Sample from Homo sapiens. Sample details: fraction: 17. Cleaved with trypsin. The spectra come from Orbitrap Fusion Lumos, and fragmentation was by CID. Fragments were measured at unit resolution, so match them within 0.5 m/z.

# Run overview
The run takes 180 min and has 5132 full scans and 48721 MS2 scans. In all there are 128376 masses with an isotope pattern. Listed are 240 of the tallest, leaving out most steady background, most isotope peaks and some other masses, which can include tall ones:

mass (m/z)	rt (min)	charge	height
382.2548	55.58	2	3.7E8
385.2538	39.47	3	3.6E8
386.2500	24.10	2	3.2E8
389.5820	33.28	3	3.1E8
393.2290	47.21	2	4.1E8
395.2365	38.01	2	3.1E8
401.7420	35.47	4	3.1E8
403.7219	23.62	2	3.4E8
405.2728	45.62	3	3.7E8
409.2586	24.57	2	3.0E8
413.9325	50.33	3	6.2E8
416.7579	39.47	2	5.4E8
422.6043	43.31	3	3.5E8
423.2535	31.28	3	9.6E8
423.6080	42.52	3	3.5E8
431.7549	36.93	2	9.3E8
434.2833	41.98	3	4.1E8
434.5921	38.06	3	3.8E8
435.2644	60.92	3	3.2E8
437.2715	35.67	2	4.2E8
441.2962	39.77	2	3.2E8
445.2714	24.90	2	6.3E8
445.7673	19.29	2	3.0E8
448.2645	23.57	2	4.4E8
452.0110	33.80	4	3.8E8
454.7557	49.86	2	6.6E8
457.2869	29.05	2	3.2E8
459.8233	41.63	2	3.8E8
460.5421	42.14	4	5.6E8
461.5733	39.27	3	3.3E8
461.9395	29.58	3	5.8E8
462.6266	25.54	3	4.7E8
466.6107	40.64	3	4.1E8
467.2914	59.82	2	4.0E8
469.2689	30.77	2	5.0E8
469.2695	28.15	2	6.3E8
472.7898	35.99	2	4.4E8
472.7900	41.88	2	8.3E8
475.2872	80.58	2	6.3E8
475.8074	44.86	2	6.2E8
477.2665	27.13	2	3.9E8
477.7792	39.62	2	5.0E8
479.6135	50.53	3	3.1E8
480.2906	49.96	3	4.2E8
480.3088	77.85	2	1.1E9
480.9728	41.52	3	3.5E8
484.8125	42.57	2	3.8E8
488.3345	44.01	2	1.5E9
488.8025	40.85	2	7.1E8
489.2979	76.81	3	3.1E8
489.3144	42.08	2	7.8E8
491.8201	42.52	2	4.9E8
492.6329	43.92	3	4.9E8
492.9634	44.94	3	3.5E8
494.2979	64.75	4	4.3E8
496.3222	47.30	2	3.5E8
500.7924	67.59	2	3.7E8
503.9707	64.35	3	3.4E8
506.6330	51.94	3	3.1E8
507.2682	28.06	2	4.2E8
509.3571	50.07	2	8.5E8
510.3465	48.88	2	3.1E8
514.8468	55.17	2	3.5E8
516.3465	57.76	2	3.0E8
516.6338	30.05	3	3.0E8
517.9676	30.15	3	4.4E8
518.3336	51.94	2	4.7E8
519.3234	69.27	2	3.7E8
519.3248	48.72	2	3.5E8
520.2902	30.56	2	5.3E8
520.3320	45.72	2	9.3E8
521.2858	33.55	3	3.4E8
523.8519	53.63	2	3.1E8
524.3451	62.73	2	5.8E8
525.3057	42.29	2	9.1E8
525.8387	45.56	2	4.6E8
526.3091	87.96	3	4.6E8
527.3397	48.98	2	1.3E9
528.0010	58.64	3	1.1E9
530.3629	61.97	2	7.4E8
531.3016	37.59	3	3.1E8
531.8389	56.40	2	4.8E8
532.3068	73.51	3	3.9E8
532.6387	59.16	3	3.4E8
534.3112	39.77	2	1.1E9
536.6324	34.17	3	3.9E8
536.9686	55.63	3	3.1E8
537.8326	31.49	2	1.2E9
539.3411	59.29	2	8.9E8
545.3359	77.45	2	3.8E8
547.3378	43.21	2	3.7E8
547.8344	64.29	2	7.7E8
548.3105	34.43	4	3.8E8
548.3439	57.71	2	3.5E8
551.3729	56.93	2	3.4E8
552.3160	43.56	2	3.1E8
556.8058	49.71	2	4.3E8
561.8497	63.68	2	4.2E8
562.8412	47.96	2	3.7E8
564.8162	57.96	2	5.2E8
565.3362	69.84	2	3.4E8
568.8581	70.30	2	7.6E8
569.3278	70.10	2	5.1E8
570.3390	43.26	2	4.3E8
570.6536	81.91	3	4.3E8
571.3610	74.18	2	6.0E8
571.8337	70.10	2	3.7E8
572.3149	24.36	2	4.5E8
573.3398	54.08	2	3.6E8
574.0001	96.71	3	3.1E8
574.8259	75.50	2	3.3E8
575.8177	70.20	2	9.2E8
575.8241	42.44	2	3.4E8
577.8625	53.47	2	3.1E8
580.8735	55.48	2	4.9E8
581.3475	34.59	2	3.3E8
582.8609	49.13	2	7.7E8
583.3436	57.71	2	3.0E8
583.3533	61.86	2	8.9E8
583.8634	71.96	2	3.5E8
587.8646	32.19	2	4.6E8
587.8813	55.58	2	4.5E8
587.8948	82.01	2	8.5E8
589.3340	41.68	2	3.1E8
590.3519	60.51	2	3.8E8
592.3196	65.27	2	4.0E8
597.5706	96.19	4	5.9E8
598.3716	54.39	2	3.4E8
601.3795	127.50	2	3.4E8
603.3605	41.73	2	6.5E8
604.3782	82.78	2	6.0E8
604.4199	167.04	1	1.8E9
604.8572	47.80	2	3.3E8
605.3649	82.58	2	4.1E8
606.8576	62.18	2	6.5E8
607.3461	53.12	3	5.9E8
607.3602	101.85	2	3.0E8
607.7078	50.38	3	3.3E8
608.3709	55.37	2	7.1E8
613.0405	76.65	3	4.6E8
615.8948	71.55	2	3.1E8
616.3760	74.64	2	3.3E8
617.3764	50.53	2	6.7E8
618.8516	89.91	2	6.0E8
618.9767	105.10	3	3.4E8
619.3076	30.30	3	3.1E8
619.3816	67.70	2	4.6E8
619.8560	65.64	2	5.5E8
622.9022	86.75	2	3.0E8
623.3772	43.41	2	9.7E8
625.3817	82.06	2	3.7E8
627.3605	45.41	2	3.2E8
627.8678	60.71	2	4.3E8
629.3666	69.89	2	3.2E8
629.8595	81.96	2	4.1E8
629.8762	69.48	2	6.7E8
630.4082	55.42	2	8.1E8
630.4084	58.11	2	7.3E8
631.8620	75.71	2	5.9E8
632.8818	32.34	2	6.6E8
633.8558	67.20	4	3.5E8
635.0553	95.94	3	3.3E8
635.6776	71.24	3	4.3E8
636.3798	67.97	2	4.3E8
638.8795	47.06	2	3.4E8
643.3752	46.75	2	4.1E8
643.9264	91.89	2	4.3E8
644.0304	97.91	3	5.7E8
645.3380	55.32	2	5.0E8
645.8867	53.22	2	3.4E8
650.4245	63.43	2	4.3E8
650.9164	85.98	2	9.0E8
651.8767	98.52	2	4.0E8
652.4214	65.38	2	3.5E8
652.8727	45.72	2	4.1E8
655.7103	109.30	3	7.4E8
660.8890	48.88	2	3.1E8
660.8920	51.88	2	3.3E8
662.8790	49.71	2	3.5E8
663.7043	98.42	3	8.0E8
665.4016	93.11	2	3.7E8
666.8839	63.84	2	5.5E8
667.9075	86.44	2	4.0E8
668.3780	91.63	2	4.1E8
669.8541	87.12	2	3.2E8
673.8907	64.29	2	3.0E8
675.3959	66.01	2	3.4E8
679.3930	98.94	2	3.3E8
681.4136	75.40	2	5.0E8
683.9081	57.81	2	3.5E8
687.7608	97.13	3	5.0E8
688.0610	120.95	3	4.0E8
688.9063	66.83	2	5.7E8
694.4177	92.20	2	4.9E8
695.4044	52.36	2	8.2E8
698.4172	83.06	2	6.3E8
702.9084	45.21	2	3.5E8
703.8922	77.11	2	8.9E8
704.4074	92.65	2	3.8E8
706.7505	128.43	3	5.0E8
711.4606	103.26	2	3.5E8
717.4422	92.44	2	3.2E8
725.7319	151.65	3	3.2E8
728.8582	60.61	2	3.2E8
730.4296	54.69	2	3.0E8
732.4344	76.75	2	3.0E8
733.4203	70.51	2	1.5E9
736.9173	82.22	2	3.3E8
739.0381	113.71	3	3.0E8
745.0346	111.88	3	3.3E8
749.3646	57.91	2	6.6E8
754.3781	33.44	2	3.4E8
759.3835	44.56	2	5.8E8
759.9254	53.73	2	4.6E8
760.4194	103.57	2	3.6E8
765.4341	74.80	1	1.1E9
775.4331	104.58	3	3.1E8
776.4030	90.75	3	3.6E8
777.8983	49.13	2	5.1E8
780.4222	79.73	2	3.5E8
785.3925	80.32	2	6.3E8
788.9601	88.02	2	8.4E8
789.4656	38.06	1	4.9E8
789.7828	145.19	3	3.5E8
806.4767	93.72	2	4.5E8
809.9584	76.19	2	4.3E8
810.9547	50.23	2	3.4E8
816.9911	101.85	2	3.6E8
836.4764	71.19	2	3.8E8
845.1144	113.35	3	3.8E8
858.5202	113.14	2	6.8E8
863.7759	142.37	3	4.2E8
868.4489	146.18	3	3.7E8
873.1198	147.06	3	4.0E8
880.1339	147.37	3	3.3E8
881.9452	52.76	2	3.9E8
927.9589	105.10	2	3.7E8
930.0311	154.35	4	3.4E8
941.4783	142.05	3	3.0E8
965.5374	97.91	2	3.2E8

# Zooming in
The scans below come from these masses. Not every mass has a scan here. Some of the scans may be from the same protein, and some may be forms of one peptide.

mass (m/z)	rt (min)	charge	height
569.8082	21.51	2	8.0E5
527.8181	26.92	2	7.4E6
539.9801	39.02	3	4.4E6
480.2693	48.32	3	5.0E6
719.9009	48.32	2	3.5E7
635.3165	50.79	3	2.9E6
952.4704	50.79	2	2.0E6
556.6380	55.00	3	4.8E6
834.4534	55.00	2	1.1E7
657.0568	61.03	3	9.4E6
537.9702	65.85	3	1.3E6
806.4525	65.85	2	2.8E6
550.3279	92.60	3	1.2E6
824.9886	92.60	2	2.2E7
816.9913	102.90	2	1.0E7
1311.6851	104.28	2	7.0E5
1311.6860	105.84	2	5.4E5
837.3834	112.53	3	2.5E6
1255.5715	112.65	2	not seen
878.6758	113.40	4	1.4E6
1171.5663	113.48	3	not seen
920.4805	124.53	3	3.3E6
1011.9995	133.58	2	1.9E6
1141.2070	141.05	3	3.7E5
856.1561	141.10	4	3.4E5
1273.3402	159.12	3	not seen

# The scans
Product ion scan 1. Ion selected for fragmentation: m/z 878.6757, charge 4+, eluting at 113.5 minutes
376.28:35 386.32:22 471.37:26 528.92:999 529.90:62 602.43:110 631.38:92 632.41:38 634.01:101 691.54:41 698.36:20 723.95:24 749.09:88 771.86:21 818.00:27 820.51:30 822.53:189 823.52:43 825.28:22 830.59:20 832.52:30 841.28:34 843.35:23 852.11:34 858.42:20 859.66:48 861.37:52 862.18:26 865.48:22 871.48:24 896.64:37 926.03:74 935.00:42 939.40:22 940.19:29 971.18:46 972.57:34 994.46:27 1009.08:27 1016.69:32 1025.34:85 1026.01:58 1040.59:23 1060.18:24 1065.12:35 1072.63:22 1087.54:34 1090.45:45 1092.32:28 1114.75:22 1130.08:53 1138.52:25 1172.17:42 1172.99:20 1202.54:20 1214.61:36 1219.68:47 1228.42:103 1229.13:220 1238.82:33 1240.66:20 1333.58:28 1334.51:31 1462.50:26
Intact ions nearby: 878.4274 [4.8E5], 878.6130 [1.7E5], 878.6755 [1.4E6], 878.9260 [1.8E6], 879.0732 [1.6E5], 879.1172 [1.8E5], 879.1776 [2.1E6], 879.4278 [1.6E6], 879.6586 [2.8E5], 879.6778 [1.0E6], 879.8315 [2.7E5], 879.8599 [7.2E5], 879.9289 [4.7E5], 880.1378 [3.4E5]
Proposed sequence: (tmt)-AGLC(cam)PDEDDMEGDSFFDDPIPK(tmt)PEK(tmt)
Reliability: almost certain
Source protein: Centrosomal protein 43 (CEP43, O95684)
Ion assignments: 376.28 -> y_1 | 471.37 -> b_3 | 528.92 -> y_5^2 | 602.43 -> y_3 | 631.38 -> b_4 | 632.41 -> b_4+i | 634.01 -> y_7^2 | 749.09 -> y_9^2 | 818.00 -> b_13^2 | 822.53 -> y_10^2 | 843.35 -> b_6 | 861.37 -> b_14^2 | 935.00 -> b_15^2 | 972.57 -> b_7 | 1025.34 -> y_14^2 | 1087.54 -> b_8 | 1172.17 -> b_19^2 | 1202.54 -> b_9 | 1228.42 -> b_20^2 | 1333.58 -> b_10 | 1462.50 -> b_11

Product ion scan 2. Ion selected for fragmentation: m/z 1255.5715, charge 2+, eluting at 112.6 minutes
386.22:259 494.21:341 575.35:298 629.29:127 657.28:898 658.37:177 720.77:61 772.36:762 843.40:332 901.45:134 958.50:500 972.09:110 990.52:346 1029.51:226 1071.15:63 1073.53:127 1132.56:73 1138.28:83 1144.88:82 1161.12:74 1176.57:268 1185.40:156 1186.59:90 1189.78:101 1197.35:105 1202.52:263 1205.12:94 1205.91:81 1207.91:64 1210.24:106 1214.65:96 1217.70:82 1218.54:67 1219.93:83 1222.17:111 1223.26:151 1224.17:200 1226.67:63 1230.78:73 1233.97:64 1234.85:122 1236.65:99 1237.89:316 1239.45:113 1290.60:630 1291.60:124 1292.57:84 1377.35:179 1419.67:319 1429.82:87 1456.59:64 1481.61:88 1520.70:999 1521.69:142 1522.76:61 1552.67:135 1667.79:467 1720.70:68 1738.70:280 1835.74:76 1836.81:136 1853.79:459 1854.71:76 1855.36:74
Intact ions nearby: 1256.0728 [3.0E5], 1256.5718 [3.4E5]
Proposed sequence: (tmt)-LC(triox)YDAFTENM(ox)AGENQLLER
Reliability: highly likely
Source protein: DNA-dependent protein kinase catalytic subunit (PRKDC, P78527)
Ion assignments: 494.21 -> b_2 | 629.29 -> a_3 | 657.28 -> b_3 | 658.37 -> y_5 | 772.36 -> b_4 or y_6 | 843.40 -> b_5 | 901.45 -> y_7 | 958.50 -> y_8 | 990.52 -> b_6 | 1029.51 -> y_9 | 1073.53 -> b_7-H2O | 1176.57 -> y_10 | 1202.52 -> b_8-H2O | 1290.60 -> y_11 | 1291.60 -> y_11+i | 1419.67 -> y_12 | 1481.61 -> b_10 | 1520.70 -> y_13 | 1521.69 -> y_13+i | 1552.67 -> b_11 | 1667.79 -> y_14 | 1738.70 -> b_13 or y_15 | 1836.81 -> y_16-NH3 | 1853.79 -> y_16 | 1854.71 -> y_16+i

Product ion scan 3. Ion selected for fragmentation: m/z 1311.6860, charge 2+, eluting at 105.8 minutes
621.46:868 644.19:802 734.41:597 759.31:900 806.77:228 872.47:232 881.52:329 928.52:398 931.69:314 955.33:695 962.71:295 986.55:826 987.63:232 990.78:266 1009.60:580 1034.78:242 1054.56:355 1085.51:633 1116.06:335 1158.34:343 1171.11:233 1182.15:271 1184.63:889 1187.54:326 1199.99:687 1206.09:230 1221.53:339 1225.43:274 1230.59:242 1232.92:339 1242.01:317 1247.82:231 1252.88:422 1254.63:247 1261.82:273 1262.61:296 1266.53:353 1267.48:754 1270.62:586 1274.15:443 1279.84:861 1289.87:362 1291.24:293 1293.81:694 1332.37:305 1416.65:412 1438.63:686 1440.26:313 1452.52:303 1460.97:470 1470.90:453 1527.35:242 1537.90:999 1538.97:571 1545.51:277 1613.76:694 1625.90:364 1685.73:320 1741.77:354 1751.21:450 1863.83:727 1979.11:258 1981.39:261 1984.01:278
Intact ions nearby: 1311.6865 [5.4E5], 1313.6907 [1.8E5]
Proposed sequence: (tmt)-LGEDN(deam)INVVEGNEQFISASK(tmt)
Reliability: highly likely
Source protein: Serine protease 1 (PRSS1, P00760, Bos taurus), a common contaminant
Ion assignments: 621.46 -> y_4 | 644.19 -> b_4 | 734.41 -> y_5 | 759.31 -> b_5 | 872.47 -> b_6 | 881.52 -> y_6 | 986.55 -> b_7 | 987.63 -> b_7+i | 1009.60 -> y_7 | 1085.51 -> b_8 | 1184.63 -> b_9 | 1252.88 -> y_9 | 1438.63 -> y_11 | 1537.90 -> y_12 | 1538.97 -> y_12+i | 1613.76 -> b_13 | 1741.77 -> b_14 | 1863.83 -> y_15 | 1979.11 -> y_16 | 1984.01 -> b_16-H2O

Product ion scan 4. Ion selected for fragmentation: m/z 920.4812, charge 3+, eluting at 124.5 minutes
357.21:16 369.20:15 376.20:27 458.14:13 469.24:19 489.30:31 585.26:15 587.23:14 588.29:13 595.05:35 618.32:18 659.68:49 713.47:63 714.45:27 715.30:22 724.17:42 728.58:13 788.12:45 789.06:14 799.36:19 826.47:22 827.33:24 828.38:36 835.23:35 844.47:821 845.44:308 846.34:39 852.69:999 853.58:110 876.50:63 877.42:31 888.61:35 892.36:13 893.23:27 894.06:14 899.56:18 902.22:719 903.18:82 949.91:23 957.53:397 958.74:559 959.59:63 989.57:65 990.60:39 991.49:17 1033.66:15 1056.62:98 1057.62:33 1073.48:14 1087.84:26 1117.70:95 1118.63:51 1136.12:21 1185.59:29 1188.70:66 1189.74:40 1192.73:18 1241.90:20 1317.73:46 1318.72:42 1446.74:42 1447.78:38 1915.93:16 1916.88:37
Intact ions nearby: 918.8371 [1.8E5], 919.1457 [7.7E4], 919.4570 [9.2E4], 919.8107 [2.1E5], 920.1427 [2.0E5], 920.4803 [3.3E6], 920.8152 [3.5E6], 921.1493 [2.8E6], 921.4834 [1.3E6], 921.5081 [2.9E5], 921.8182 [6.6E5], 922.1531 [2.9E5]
Proposed sequence: (tmt)-LQEIYLQAEEQEVLPEELSNR
Reliability: almost certain
Source protein: Uncharacterized protein CXorf38 (CXorf38, Q8TB03)
Ion assignments: 376.20 -> y_3 | 489.30 -> y_4 | 618.32 -> y_5 | 713.47 -> b_4 | 714.45 -> b_4+i | 724.17 -> b_10^2 | 788.12 -> b_11^2 | 826.47 -> y_7-H2O | 827.33 -> y_7-NH3 | 844.47 -> y_7 | 845.44 -> y_7+i | 852.69 -> b_12^2 | 876.50 -> b_5 | 877.42 -> b_5+i | 893.23 -> b_13-H2O^2 | 902.22 -> b_13^2 | 957.53 -> y_8 | 958.74 -> b_14^2 | 989.57 -> b_6 | 990.60 -> b_6+i | 1056.62 -> y_9 | 1057.62 -> y_9+i | 1117.70 -> b_7 | 1118.63 -> b_7+i | 1185.59 -> y_10 | 1188.70 -> b_8 | 1189.74 -> b_8+i | 1317.73 -> b_9 | 1318.72 -> b_9+i | 1446.74 -> b_10 | 1447.78 -> b_10+i

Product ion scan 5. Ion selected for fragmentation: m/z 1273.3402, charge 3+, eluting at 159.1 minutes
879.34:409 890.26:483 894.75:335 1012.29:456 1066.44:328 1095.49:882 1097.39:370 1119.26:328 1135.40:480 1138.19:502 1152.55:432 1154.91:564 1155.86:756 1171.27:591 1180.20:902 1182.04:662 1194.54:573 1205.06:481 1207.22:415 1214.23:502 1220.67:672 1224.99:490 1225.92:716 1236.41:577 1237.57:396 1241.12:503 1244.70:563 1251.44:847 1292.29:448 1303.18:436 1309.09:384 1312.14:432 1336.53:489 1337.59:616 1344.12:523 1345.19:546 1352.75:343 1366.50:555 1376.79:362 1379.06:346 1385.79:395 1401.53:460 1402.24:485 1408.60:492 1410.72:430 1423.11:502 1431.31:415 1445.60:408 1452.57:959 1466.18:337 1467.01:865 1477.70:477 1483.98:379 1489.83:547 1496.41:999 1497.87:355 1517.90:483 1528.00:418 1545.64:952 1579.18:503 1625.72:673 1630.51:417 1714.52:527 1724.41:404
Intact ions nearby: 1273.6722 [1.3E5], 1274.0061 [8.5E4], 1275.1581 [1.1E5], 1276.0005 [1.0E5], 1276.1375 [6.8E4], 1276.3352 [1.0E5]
Proposed sequence: unassigned

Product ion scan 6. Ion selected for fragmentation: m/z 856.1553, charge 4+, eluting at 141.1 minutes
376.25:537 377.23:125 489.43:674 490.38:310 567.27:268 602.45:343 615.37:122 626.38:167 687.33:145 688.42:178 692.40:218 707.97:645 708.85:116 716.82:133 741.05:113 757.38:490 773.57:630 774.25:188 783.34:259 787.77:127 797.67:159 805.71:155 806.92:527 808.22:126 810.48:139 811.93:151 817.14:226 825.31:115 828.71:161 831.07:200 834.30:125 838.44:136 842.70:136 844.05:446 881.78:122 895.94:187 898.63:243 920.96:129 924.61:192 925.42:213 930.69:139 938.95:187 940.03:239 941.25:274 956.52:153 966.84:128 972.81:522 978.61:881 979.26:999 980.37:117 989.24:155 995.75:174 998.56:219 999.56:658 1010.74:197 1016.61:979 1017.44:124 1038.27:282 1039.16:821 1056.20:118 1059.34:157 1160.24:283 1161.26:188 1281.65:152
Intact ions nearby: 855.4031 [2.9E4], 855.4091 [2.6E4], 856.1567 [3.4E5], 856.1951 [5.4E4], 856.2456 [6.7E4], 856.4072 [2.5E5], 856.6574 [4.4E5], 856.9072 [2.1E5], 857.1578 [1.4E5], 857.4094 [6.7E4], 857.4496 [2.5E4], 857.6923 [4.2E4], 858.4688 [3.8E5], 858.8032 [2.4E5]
Proposed sequence: (tmt)-DGC(cam)EC(cam)EMGTYLSESQVNEIEMQLLK(tmt)
Reliability: highly likely
Source protein: Uncharacterized protein CXorf38 (CXorf38, Q8TB03)
Ion assignments: 376.25 -> y_1 | 377.23 -> y_1+i | 489.43 -> y_2 | 602.45 -> y_3 | 817.14 -> b_12^2 | 831.07 -> y_12^2 | 895.94 -> y_13^2 | 938.95 -> y_14^2 | 989.24 -> b_15^2 | 995.75 -> y_15^2 | 1160.24 -> b_18^2

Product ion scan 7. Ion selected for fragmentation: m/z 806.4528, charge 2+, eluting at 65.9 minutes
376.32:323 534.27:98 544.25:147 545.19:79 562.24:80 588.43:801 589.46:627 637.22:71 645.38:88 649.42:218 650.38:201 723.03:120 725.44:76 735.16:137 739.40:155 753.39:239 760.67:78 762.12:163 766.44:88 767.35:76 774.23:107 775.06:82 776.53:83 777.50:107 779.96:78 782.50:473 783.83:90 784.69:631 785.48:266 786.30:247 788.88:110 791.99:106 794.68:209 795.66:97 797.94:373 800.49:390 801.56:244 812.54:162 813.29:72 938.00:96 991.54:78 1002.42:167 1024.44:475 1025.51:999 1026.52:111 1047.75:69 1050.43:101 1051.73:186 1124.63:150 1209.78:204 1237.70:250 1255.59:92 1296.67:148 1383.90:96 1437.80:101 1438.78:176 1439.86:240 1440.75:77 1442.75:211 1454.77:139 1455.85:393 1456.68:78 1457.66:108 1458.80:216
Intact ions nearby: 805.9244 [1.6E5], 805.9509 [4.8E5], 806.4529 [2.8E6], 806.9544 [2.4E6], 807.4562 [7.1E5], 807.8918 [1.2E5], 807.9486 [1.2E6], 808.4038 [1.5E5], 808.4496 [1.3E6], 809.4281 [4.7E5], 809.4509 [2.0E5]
Proposed sequence: (tmt)-SSGTSYPDVLK(tmt)
Reliability: almost certain
Source protein: Serine protease 1 (PRSS1, P00760, Bos taurus), a common contaminant
Ion assignments: 376.32 -> y_1 | 534.27 -> a_4 | 544.25 -> b_4-H2O | 562.24 -> b_4 | 588.43 -> y_3 | 649.42 -> b_5 | 800.49 -> y_5 | 801.56 -> y_5+i | 812.54 -> b_6 | 1024.44 -> b_8

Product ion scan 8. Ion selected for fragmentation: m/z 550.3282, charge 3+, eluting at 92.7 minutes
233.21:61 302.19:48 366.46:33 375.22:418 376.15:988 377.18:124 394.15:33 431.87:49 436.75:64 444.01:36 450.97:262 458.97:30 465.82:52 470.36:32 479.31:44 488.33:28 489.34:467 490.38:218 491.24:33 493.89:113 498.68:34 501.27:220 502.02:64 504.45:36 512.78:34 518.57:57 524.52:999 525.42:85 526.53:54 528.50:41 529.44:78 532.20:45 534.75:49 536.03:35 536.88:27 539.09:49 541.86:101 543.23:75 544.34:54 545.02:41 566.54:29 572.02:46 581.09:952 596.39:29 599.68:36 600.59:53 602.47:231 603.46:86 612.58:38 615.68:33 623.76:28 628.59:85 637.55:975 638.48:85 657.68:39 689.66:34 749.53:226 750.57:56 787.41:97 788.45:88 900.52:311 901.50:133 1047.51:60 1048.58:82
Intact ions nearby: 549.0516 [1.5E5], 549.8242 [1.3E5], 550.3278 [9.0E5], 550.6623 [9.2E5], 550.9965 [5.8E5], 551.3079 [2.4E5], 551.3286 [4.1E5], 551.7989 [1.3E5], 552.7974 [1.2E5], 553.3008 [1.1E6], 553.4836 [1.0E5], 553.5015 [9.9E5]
Proposed sequence: (tmt)-TLNNDIM(ox)LIK(tmt)
Reliability: almost certain
Source protein: Serine protease 1 (PRSS1, P00760, Bos taurus), a common contaminant
Ion assignments: 375.22 -> y_4^2 | 376.15 -> y_1 | 377.18 -> y_1+i | 431.87 -> y_5^2 | 450.97 -> b_6^2 | 489.34 -> y_2 | 524.52 -> b_7^2 | 581.09 -> b_8^2 | 602.47 -> y_3 | 628.59 -> b_9-H2O^2 | 637.55 -> b_9^2 | 749.53 -> y_4 | 750.57 -> y_4+i | 787.41 -> b_5 | 900.52 -> b_6 | 901.50 -> b_6+i | 1047.51 -> b_7

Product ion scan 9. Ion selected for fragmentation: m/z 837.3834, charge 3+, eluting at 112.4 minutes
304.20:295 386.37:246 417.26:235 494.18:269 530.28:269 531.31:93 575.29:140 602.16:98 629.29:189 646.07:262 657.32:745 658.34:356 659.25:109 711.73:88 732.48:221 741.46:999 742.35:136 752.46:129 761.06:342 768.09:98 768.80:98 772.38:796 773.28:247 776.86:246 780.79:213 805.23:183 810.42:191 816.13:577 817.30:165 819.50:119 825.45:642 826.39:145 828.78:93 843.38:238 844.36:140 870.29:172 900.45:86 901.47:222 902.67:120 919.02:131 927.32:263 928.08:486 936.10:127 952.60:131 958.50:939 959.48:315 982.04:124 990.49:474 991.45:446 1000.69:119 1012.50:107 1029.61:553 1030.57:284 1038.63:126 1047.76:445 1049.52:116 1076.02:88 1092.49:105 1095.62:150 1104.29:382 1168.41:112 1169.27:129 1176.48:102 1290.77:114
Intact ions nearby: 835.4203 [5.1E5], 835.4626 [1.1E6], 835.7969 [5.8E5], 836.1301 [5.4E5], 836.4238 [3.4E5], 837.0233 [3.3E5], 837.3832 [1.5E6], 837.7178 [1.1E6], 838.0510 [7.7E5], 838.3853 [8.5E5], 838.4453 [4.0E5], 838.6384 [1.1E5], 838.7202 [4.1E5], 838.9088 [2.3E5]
Same neutral mass as scan 2, at another charge and at about the same time. The peaks in common include that scan's b_2, b_3, b_5, b_6, y_7, y_8, y_9 and y_10.
Proposed sequence: (tmt)-LC(triox)YDAFTENM(ox)AGENQLLER
Reliability: highly likely
Source protein: DNA-dependent protein kinase catalytic subunit (PRKDC, P78527)
Ion assignments: 304.20 -> y_2 | 417.26 -> y_3 | 494.18 -> b_2 | 530.28 -> y_4 | 531.31 -> y_4+i | 629.29 -> a_3 | 646.07 -> y_11^2 | 657.32 -> b_3 | 732.48 -> b_10-H2O^2 | 741.46 -> b_10^2 | 761.06 -> y_13^2 | 772.38 -> b_4 or y_6 | 776.86 -> b_11^2 | 825.45 -> b_5-H2O or y_14-H2O^2 | 843.38 -> b_5 | 844.36 -> b_5+i | 870.29 -> y_15^2 or b_13^2 | 901.47 -> y_7 | 927.32 -> y_16^2 or b_14^2 | 958.50 -> y_8 | 959.48 -> y_8+i | 982.04 -> b_15-H2O^2 | 990.49 -> b_6 | 1012.50 -> y_9-NH3 | 1029.61 -> y_9 | 1030.57 -> y_9+i | 1038.63 -> b_16-H2O^2 | 1047.76 -> b_16^2 | 1104.29 -> b_17^2 | 1176.48 -> y_10

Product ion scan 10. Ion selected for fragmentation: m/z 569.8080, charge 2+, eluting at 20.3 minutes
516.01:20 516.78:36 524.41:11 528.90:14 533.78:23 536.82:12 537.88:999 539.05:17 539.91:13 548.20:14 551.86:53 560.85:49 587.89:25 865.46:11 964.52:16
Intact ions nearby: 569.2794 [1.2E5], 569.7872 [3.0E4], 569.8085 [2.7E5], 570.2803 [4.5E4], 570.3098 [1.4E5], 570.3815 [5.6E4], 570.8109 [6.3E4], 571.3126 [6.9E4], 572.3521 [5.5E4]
Proposed sequence: (tmt)-TQM(ox)TSAVR
Reliability: highly likely
Source protein: DNA-dependent protein kinase catalytic subunit (PRKDC, P78527)
Ion assignments: 560.85 -> prec-H2O^2 | 865.46 -> b_6 | 964.52 -> b_7

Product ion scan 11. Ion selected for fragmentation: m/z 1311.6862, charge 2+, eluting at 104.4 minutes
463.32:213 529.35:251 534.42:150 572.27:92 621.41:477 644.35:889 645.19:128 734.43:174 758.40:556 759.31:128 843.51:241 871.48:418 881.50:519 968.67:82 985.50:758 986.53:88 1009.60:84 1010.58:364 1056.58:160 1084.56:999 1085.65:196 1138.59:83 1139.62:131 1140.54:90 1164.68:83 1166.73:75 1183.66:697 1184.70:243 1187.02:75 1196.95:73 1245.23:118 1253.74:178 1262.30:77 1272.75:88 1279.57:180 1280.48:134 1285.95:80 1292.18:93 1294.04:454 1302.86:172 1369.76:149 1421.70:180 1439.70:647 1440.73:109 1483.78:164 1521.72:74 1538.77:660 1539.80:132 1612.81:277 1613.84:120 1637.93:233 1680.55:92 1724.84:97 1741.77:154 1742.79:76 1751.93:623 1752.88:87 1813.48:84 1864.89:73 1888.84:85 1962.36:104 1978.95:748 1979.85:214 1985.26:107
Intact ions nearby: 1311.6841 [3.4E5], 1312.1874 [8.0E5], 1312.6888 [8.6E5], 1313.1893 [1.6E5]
Same precursor as scan 3. A modification may sit on another residue here, which would move the fragments between the two sites. Recurring here: that scan's b_4, b_14, y_4, y_5, y_6 and y_16.
Proposed sequence: (tmt)-LGEDNINVVEGNEQ(deam)FISASK(tmt)
Reliability: highly likely
Source protein: Serine protease 1 (PRSS1, P00760, Bos taurus), a common contaminant
Ion assignments: 463.32 -> y_2 | 529.35 -> b_3 | 534.42 -> y_3 | 621.41 -> y_4 | 644.35 -> b_4 | 645.19 -> b_4+i | 734.43 -> y_5 | 758.40 -> b_5 | 759.31 -> b_5+i | 843.51 -> a_6 | 871.48 -> b_6 | 881.50 -> y_6 | 985.50 -> b_7 | 986.53 -> b_7+i | 1010.58 -> y_7 | 1056.58 -> a_8 | 1084.56 -> b_8 | 1085.65 -> b_8+i | 1139.62 -> y_8 | 1140.54 -> y_8+i | 1166.73 -> b_9-NH3 | 1183.66 -> b_9 | 1184.70 -> b_9+i | 1253.74 -> y_9 | 1302.86 -> prec-H2O^2 | 1369.76 -> b_11 | 1421.70 -> y_11-H2O | 1439.70 -> y_11 | 1440.73 -> y_11+i | 1483.78 -> b_12 | 1521.72 -> y_12-NH3 | 1538.77 -> y_12 | 1539.80 -> y_12+i | 1612.81 -> b_13 | 1613.84 -> b_13+i | 1637.93 -> y_13 | 1724.84 -> b_14-NH3 | 1741.77 -> b_14 | 1742.79 -> b_14+i | 1751.93 -> y_14 | 1752.88 -> y_14+i | 1864.89 -> y_15 | 1888.84 -> b_15 | 1978.95 -> y_16 | 1979.85 -> y_16+i

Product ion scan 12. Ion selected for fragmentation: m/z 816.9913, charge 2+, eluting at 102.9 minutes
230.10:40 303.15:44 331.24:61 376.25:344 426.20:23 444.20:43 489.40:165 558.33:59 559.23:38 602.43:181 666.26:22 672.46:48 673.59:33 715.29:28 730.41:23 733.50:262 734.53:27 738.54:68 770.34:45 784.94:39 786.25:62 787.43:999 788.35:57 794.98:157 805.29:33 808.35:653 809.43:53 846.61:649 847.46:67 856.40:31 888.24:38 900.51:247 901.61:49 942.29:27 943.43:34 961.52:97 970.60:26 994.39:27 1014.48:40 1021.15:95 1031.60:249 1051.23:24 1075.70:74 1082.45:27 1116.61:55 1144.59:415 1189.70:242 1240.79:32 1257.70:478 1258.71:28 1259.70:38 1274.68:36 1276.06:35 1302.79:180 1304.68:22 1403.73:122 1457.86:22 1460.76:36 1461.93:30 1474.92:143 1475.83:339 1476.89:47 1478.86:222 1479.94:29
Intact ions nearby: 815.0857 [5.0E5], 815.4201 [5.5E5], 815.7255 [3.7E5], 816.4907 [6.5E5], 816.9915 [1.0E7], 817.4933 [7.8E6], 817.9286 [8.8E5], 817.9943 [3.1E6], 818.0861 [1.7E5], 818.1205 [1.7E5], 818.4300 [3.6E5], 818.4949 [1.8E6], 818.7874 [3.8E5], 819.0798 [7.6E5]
Against scan 8, this peptide measures about 15.99 Da lighter. Shared peaks include that scan's b_5, b_6, y_1, y_2 and y_3. Moved by the same mass: scan 8's b_7 to 1031.60, y_4 to 733.50.
Proposed sequence: (tmt)-TLNNDIMLIK(tmt)
Reliability: almost certain
Source protein: Serine protease 1 (PRSS1, P00760, Bos taurus), a common contaminant
Ion assignments: 303.15 -> a_1 | 331.24 -> b_1 | 376.25 -> y_1 | 444.20 -> b_2 | 489.40 -> y_2 | 558.33 -> b_3 | 602.43 -> y_3 | 672.46 -> b_4 | 733.50 -> y_4 | 734.53 -> y_4+i | 770.34 -> b_5-NH3 | 787.43 -> b_5 | 788.35 -> b_5+i | 808.35 -> prec-H2O^2 | 846.61 -> y_5 | 847.46 -> y_5+i | 900.51 -> b_6 | 901.61 -> b_6+i | 961.52 -> y_6 | 1014.48 -> b_7-NH3 | 1031.60 -> b_7 | 1075.70 -> y_7 | 1116.61 -> a_8 | 1144.59 -> b_8 | 1189.70 -> y_8 | 1240.79 -> b_9-NH3 | 1257.70 -> b_9 | 1258.71 -> b_9+i | 1302.79 -> y_9

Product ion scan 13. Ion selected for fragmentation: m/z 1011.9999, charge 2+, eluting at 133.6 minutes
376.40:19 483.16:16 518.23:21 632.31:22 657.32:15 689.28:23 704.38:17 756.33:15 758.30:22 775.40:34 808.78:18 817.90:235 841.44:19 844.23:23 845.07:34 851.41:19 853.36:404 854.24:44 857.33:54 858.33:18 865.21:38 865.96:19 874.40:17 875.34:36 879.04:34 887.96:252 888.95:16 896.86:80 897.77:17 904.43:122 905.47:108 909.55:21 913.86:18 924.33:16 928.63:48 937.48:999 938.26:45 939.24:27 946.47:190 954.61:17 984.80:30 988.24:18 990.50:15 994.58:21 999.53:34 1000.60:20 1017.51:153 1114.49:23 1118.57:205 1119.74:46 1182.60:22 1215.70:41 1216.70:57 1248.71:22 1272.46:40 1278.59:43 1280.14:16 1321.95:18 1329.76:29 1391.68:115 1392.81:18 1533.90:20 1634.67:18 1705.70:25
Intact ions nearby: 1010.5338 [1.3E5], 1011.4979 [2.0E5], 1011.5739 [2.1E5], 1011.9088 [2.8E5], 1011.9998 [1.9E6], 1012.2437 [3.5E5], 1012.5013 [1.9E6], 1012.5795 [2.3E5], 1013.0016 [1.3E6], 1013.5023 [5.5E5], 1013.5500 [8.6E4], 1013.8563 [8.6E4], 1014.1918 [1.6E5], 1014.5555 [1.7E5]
Proposed sequence: unassigned

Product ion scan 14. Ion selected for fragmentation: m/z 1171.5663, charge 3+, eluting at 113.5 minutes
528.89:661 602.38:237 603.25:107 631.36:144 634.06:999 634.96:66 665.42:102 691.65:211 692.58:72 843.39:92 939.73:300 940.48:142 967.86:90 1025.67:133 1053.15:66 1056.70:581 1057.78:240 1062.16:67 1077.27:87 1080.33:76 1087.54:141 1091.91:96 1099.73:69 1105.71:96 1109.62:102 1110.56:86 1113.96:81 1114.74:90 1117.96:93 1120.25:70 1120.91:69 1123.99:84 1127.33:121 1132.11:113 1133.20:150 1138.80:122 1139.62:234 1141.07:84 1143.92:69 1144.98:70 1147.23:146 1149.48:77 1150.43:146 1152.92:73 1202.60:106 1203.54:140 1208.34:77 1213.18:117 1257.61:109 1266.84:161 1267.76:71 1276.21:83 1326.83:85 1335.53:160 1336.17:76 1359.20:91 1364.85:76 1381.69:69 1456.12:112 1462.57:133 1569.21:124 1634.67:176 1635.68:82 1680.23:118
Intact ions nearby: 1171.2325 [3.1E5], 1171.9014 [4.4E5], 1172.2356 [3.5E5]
Proposed sequence: (tmt)-AGLC(cam)PDEDDMEGDSFFDDPIPK(tmt)PEK(tmt) selected as M+1
Reliability: highly likely
Source protein: Centrosomal protein 43 (CEP43, O95684)
Ion assignments: 528.89 -> y_5^2 | 602.38 -> y_3 | 603.25 -> y_3+i | 631.36 -> b_4 | 634.06 -> y_7^2 | 691.65 -> y_8^2 | 843.39 -> b_6 | 939.73 -> y_12^2 | 1025.67 -> y_14^2 | 1056.70 -> y_5 | 1057.78 -> y_5+i | 1087.54 -> b_8 | 1202.60 -> b_9 | 1213.18 -> y_17^2 | 1266.84 -> y_7 | 1267.76 -> y_7+i | 1335.53 -> y_19^2 | 1364.85 -> y_8-NH3 | 1456.12 -> b_22^2 | 1462.57 -> b_11 | 1634.67 -> b_13 | 1635.68 -> b_13+i

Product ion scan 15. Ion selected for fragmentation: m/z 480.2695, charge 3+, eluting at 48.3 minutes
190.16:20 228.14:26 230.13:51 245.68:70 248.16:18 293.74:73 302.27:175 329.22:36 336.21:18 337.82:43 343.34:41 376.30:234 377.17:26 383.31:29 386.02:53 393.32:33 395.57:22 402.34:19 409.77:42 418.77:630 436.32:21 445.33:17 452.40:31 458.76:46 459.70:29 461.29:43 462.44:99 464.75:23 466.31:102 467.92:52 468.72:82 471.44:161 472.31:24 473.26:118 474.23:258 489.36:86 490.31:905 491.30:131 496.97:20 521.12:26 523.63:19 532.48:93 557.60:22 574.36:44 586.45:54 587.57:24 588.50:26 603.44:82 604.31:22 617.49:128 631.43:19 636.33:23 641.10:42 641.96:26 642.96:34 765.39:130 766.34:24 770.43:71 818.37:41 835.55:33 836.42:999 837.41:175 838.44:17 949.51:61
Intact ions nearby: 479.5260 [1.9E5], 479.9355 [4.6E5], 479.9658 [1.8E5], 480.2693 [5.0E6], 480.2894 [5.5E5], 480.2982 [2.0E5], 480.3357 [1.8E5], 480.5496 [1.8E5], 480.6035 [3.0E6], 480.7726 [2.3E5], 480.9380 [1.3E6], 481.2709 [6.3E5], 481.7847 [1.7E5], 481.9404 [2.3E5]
Proposed sequence: (tmt)-QYDEALNK(tmt)
Reliability: almost certain
Source protein: DNA-dependent protein kinase catalytic subunit (PRKDC, P78527)
Ion assignments: 245.68 -> y_2^2 | 302.27 -> y_3^2 | 337.82 -> y_4^2 | 376.30 -> y_1 | 377.17 -> y_1+i | 383.31 -> b_4^2 | 418.77 -> b_5^2 | 466.31 -> b_6-H2O^2 | 473.26 -> y_2-NH3 | 474.23 -> prec-H2O^3 | 490.31 -> y_2 | 491.30 -> y_2+i | 532.48 -> b_7^2 or y_7-H2O^2 | 603.44 -> y_3 | 604.31 -> y_3+i | 636.33 -> b_3 | 765.39 -> b_4 | 766.34 -> b_4+i | 818.37 -> b_5-H2O | 836.42 -> b_5 | 837.41 -> b_5+i | 949.51 -> b_6

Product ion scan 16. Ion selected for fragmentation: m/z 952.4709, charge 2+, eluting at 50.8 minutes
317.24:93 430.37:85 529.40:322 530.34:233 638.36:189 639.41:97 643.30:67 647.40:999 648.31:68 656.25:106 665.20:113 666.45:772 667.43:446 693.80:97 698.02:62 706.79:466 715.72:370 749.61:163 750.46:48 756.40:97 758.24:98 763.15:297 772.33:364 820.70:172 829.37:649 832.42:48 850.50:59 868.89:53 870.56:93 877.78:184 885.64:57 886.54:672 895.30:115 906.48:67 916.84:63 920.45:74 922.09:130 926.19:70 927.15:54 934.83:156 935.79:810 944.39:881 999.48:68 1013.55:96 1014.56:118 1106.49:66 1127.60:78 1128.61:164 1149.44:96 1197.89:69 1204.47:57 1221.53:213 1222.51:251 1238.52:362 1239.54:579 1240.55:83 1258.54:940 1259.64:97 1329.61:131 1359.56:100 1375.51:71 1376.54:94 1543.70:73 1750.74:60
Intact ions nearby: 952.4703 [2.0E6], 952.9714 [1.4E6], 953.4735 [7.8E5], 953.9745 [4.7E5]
Proposed sequence: (tmt)-SIVHPSYNSNTLNND
Reliability: almost certain
Source protein: Serine protease 1 (PRSS1, P00760, Bos taurus), a common contaminant
Ion assignments: 317.24 -> b_1 | 430.37 -> b_2 | 529.40 -> b_3 | 638.36 -> a_4 | 665.20 -> b_10^2 | 666.45 -> b_4 | 715.72 -> b_11^2 | 772.33 -> b_12^2 | 829.37 -> b_13^2 | 832.42 -> b_6-H2O | 850.50 -> b_6 | 944.39 -> prec-NH3^2 | 1013.55 -> b_7 | 1127.60 -> b_8 | 1221.53 -> y_11-NH3 | 1238.52 -> y_11 | 1375.51 -> y_12

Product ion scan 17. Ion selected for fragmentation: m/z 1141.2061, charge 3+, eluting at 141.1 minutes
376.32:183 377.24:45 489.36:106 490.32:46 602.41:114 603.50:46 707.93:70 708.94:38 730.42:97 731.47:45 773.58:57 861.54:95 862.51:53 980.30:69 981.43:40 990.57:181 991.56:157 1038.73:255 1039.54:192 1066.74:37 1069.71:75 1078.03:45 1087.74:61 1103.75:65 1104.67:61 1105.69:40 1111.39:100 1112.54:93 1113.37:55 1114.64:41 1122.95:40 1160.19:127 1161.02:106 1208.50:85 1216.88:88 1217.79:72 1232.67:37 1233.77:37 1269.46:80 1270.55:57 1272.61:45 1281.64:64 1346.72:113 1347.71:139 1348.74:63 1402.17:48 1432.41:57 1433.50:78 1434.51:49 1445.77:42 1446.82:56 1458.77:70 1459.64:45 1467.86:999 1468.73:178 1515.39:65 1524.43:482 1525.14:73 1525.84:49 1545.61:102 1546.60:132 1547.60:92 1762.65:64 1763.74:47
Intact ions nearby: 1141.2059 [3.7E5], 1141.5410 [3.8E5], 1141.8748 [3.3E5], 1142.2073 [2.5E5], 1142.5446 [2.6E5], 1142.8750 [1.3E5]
Same neutral mass as scan 6, in a different charge state and at about the same time. Shared peaks include scan 6's b_18^2, y_1, y_2 and y_3.
Proposed sequence: (tmt)-DGC(cam)EC(cam)EMGTYLSESQVNEIEMQLLK(tmt)
Reliability: almost certain
Source protein: Uncharacterized protein CXorf38 (CXorf38, Q8TB03)
Ion assignments: 376.32 -> y_1 | 377.24 -> y_1+i | 489.36 -> y_2 | 490.32 -> y_2+i | 602.41 -> y_3 | 603.50 -> y_3+i | 730.42 -> y_4 | 731.47 -> y_4+i | 861.54 -> y_5 | 862.51 -> y_5+i | 980.30 -> b_6 | 981.43 -> b_6+i | 990.57 -> y_6 | 1038.73 -> b_16^2 | 1103.75 -> y_7 | 1111.39 -> b_7 | 1160.19 -> b_18^2 | 1216.88 -> b_19^2 | 1232.67 -> y_8 | 1269.46 -> b_9 | 1270.55 -> b_9+i | 1346.72 -> y_9 | 1432.41 -> b_10 | 1445.77 -> y_10 | 1545.61 -> b_11

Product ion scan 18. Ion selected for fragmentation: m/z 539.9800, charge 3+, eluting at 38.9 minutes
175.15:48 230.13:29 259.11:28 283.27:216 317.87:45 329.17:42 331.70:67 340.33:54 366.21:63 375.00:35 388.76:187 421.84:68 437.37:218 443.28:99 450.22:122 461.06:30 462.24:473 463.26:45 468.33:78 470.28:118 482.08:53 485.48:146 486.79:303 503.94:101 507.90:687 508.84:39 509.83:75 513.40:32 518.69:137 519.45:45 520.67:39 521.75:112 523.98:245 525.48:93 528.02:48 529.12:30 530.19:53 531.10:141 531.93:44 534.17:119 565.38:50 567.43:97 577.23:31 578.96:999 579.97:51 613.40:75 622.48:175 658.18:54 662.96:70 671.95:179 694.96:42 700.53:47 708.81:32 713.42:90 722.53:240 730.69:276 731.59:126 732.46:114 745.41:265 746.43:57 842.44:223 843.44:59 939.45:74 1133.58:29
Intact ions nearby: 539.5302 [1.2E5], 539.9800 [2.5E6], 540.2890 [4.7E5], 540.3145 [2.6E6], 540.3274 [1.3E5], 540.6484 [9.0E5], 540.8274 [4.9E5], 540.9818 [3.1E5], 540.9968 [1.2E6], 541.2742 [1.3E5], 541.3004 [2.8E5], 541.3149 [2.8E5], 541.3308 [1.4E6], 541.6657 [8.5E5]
Proposed sequence: (tmt)-VRPPPPPADSVTR
Reliability: almost certain
Source protein: Amyloid beta precursor protein binding family B member 2 (APBB2, Q92870)
Ion assignments: 175.15 -> y_1 | 259.11 -> y_2-NH3 | 329.17 -> b_1 | 340.33 -> b_4^2 | 388.76 -> b_5^2 | 421.84 -> y_8^2 | 437.37 -> b_6^2 | 462.24 -> y_4 | 463.26 -> y_4+i | 468.33 -> b_2-NH3 | 470.28 -> y_9^2 | 485.48 -> b_2 | 518.69 -> y_10^2 | 521.75 -> b_8^2 | 534.17 -> prec-H2O^3 | 565.38 -> b_3-NH3 | 567.43 -> y_11^2 | 577.23 -> y_5 | 578.96 -> b_9^2 | 622.48 -> b_10^2 | 671.95 -> b_11^2 | 713.42 -> b_12-H2O^2 | 722.53 -> b_12^2 | 745.41 -> y_7 | 746.43 -> y_7+i | 842.44 -> y_8 | 843.44 -> y_8+i | 939.45 -> y_9 | 1133.58 -> y_11

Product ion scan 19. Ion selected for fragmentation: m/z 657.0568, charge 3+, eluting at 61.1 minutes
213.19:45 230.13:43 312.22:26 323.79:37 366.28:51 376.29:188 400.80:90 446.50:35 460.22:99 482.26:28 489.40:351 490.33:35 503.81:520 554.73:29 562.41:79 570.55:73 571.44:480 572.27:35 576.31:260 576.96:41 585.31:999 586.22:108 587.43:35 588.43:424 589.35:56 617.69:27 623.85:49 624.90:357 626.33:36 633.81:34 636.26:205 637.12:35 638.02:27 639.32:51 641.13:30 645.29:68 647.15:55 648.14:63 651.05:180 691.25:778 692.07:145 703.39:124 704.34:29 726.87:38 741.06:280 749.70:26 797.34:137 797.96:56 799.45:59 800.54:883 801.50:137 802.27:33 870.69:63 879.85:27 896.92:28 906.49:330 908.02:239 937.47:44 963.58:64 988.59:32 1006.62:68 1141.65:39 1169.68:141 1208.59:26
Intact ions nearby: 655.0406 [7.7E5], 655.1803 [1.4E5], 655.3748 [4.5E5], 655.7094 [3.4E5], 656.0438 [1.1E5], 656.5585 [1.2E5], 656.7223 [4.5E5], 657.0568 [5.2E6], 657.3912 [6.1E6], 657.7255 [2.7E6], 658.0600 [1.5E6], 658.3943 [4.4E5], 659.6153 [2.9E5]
Compared with scan 7, this peptide measures about 357.26 Da heavier. Recurring here: that scan's y_1, y_3 and y_5. Moved by the same mass: that scan's b_5 to 1006.62 (b_6 here), b_6 to 1169.68 (b_7 here).
Proposed sequence: (tmt)-K(tmt)SSGTSYPDVLK(tmt)
Reliability: almost certain
Source protein: Serine protease 1 (PRSS1, P00760, Bos taurus), a common contaminant
Ion assignments: 376.29 -> y_1 | 400.80 -> y_5^2 or b_4-H2O^2 | 460.22 -> b_5^2 | 482.26 -> y_6^2 | 489.40 -> y_2 | 490.33 -> y_2+i | 503.81 -> b_6^2 | 571.44 -> y_3-NH3 | 572.27 -> y_3-NH3+i | 576.31 -> y_8^2 or b_7-H2O^2 | 585.31 -> b_7^2 | 588.43 -> y_3 | 589.35 -> y_3+i | 624.90 -> b_8-H2O^2 | 633.81 -> b_8^2 | 651.05 -> prec-H2O^3 | 691.25 -> b_9^2 | 703.39 -> y_4 | 704.34 -> y_4+i | 741.06 -> b_10^2 | 797.34 -> b_11^2 | 800.54 -> y_5 | 963.58 -> y_6 | 988.59 -> b_6-H2O | 1006.62 -> b_6 | 1169.68 -> b_7 | 1208.59 -> y_9

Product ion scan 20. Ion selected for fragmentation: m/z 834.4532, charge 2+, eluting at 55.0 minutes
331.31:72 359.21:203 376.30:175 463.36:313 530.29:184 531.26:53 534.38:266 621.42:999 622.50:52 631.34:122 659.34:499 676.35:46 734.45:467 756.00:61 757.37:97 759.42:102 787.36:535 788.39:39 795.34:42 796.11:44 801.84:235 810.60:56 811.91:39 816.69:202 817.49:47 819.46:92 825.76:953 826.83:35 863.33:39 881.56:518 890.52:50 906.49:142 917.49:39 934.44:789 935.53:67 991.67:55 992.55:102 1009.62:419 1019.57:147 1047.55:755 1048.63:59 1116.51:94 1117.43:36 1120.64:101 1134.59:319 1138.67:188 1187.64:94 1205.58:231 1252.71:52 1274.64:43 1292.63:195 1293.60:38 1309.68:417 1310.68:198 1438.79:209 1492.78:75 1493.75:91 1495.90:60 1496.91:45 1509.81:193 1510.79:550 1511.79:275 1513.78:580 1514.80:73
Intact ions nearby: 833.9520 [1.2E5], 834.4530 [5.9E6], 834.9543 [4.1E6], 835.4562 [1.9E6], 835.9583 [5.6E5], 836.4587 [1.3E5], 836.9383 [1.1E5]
Relative to scan 3, the neutral mass is about 954.47 Da lighter. Recurring here: scan 3's y_4, y_5, y_6, y_7 and y_9. Moved by the same mass: scan 3's b_13 to 659.34 (b_4 here), b_14 to 787.36 (b_5 here).
Proposed sequence: (tmt)-EGNEQFISASK(tmt)
Reliability: almost certain
Source protein: Serine protease 1 (PRSS1, P00760, Bos taurus), a common contaminant
Ion assignments: 331.31 -> a_1 | 359.21 -> b_1 | 376.30 -> y_1 | 463.36 -> y_2 | 530.29 -> b_3 | 531.26 -> b_3+i | 534.38 -> y_3 | 621.42 -> y_4 | 622.50 -> y_4+i | 631.34 -> a_4 | 659.34 -> b_4 | 734.45 -> y_5 | 759.42 -> a_5 | 787.36 -> b_5 | 788.39 -> b_5+i | 825.76 -> prec-H2O^2 | 881.56 -> y_6 | 906.49 -> a_6 | 917.49 -> b_6-NH3 | 934.44 -> b_6 | 935.53 -> b_6+i | 991.67 -> y_7-H2O | 992.55 -> y_7-NH3 | 1009.62 -> y_7 | 1019.57 -> a_7 | 1047.55 -> b_7 | 1048.63 -> b_7+i | 1116.51 -> b_8-H2O | 1117.43 -> b_8-H2O+i | 1120.64 -> y_8-H2O | 1134.59 -> b_8 | 1138.67 -> y_8 | 1187.64 -> b_9-H2O | 1205.58 -> b_9 | 1252.71 -> y_9 | 1274.64 -> b_10-H2O | 1292.63 -> b_10 | 1293.60 -> b_10+i | 1309.68 -> y_10 | 1310.68 -> y_10+i

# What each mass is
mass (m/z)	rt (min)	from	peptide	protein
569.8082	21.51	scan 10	(tmt)-TQM(ox)TSAVR	PRKDC
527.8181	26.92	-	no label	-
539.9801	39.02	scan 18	(tmt)-VRPPPPPADSVTR	APBB2
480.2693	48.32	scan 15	(tmt)-QYDEALNK(tmt)	PRKDC
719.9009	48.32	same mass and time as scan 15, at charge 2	(tmt)-QYDEALNK(tmt)	PRKDC
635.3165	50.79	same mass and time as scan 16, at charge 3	(tmt)-SIVHPSYNSNTLNND	PRSS1 of Bos taurus, a contaminant
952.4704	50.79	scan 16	(tmt)-SIVHPSYNSNTLNND	PRSS1 of Bos taurus, a contaminant
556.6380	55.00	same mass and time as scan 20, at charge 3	(tmt)-EGNEQFISASK(tmt)	PRSS1 of Bos taurus, a contaminant
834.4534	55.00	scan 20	(tmt)-EGNEQFISASK(tmt)	PRSS1 of Bos taurus, a contaminant
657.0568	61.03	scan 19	(tmt)-K(tmt)SSGTSYPDVLK(tmt)	PRSS1 of Bos taurus, a contaminant
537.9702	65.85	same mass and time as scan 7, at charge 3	(tmt)-SSGTSYPDVLK(tmt)	PRSS1 of Bos taurus, a contaminant
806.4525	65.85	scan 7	(tmt)-SSGTSYPDVLK(tmt)	PRSS1 of Bos taurus, a contaminant
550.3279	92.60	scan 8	(tmt)-TLNNDIM(ox)LIK(tmt)	PRSS1 of Bos taurus, a contaminant
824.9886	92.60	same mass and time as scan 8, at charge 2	(tmt)-TLNNDIM(ox)LIK(tmt)	PRSS1 of Bos taurus, a contaminant
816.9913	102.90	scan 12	(tmt)-TLNNDIMLIK(tmt)	PRSS1 of Bos taurus, a contaminant
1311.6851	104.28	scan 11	(tmt)-LGEDNINVVEGNEQ(deam)FISASK(tmt)	PRSS1 of Bos taurus, a contaminant
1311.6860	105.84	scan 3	(tmt)-LGEDN(deam)INVVEGNEQFISASK(tmt)	PRSS1 of Bos taurus, a contaminant
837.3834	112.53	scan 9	(tmt)-LC(triox)YDAFTENM(ox)AGENQLLER	PRKDC
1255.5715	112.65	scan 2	(tmt)-LC(triox)YDAFTENM(ox)AGENQLLER	PRKDC
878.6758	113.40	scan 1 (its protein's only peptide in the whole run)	(tmt)-AGLC(cam)PDEDDMEGDSFFDDPIPK(tmt)PEK(tmt)	CEP43 (rests on one peptide)
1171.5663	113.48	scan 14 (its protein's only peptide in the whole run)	(tmt)-AGLC(cam)PDEDDMEGDSFFDDPIPK(tmt)PEK(tmt) selected as M+1	CEP43 (rests on one peptide)
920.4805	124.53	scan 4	(tmt)-LQEIYLQAEEQEVLPEELSNR	CXorf38
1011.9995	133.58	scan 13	no label	-
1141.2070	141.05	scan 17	(tmt)-DGC(cam)EC(cam)EMGTYLSESQVNEIEMQLLK(tmt)	CXorf38
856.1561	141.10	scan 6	(tmt)-DGC(cam)EC(cam)EMGTYLSESQVNEIEMQLLK(tmt)	CXorf38
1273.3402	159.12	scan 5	no label	-

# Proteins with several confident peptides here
- Scans 2, 9, 10 and 15: 3 peptides of DNA-dependent protein kinase catalytic subunit (PRKDC, P78527). These scans cover residues 206-213, 1918-1936 and 2971-2978 of its 4128 residues.
- Scans 3, 7, 8, 11, 12, 16, 19 and 20: 6 peptides of Serine protease 1 (PRSS1, P00760, Bos taurus), a common contaminant. These scans cover residues 73-112 and 148-159 of its 246 residues.
- Scans 4, 6 and 17: 2 peptides of Uncharacterized protein CXorf38 (CXorf38, Q8TB03). These scans cover residues 224-248 and 251-271 of its 319 residues.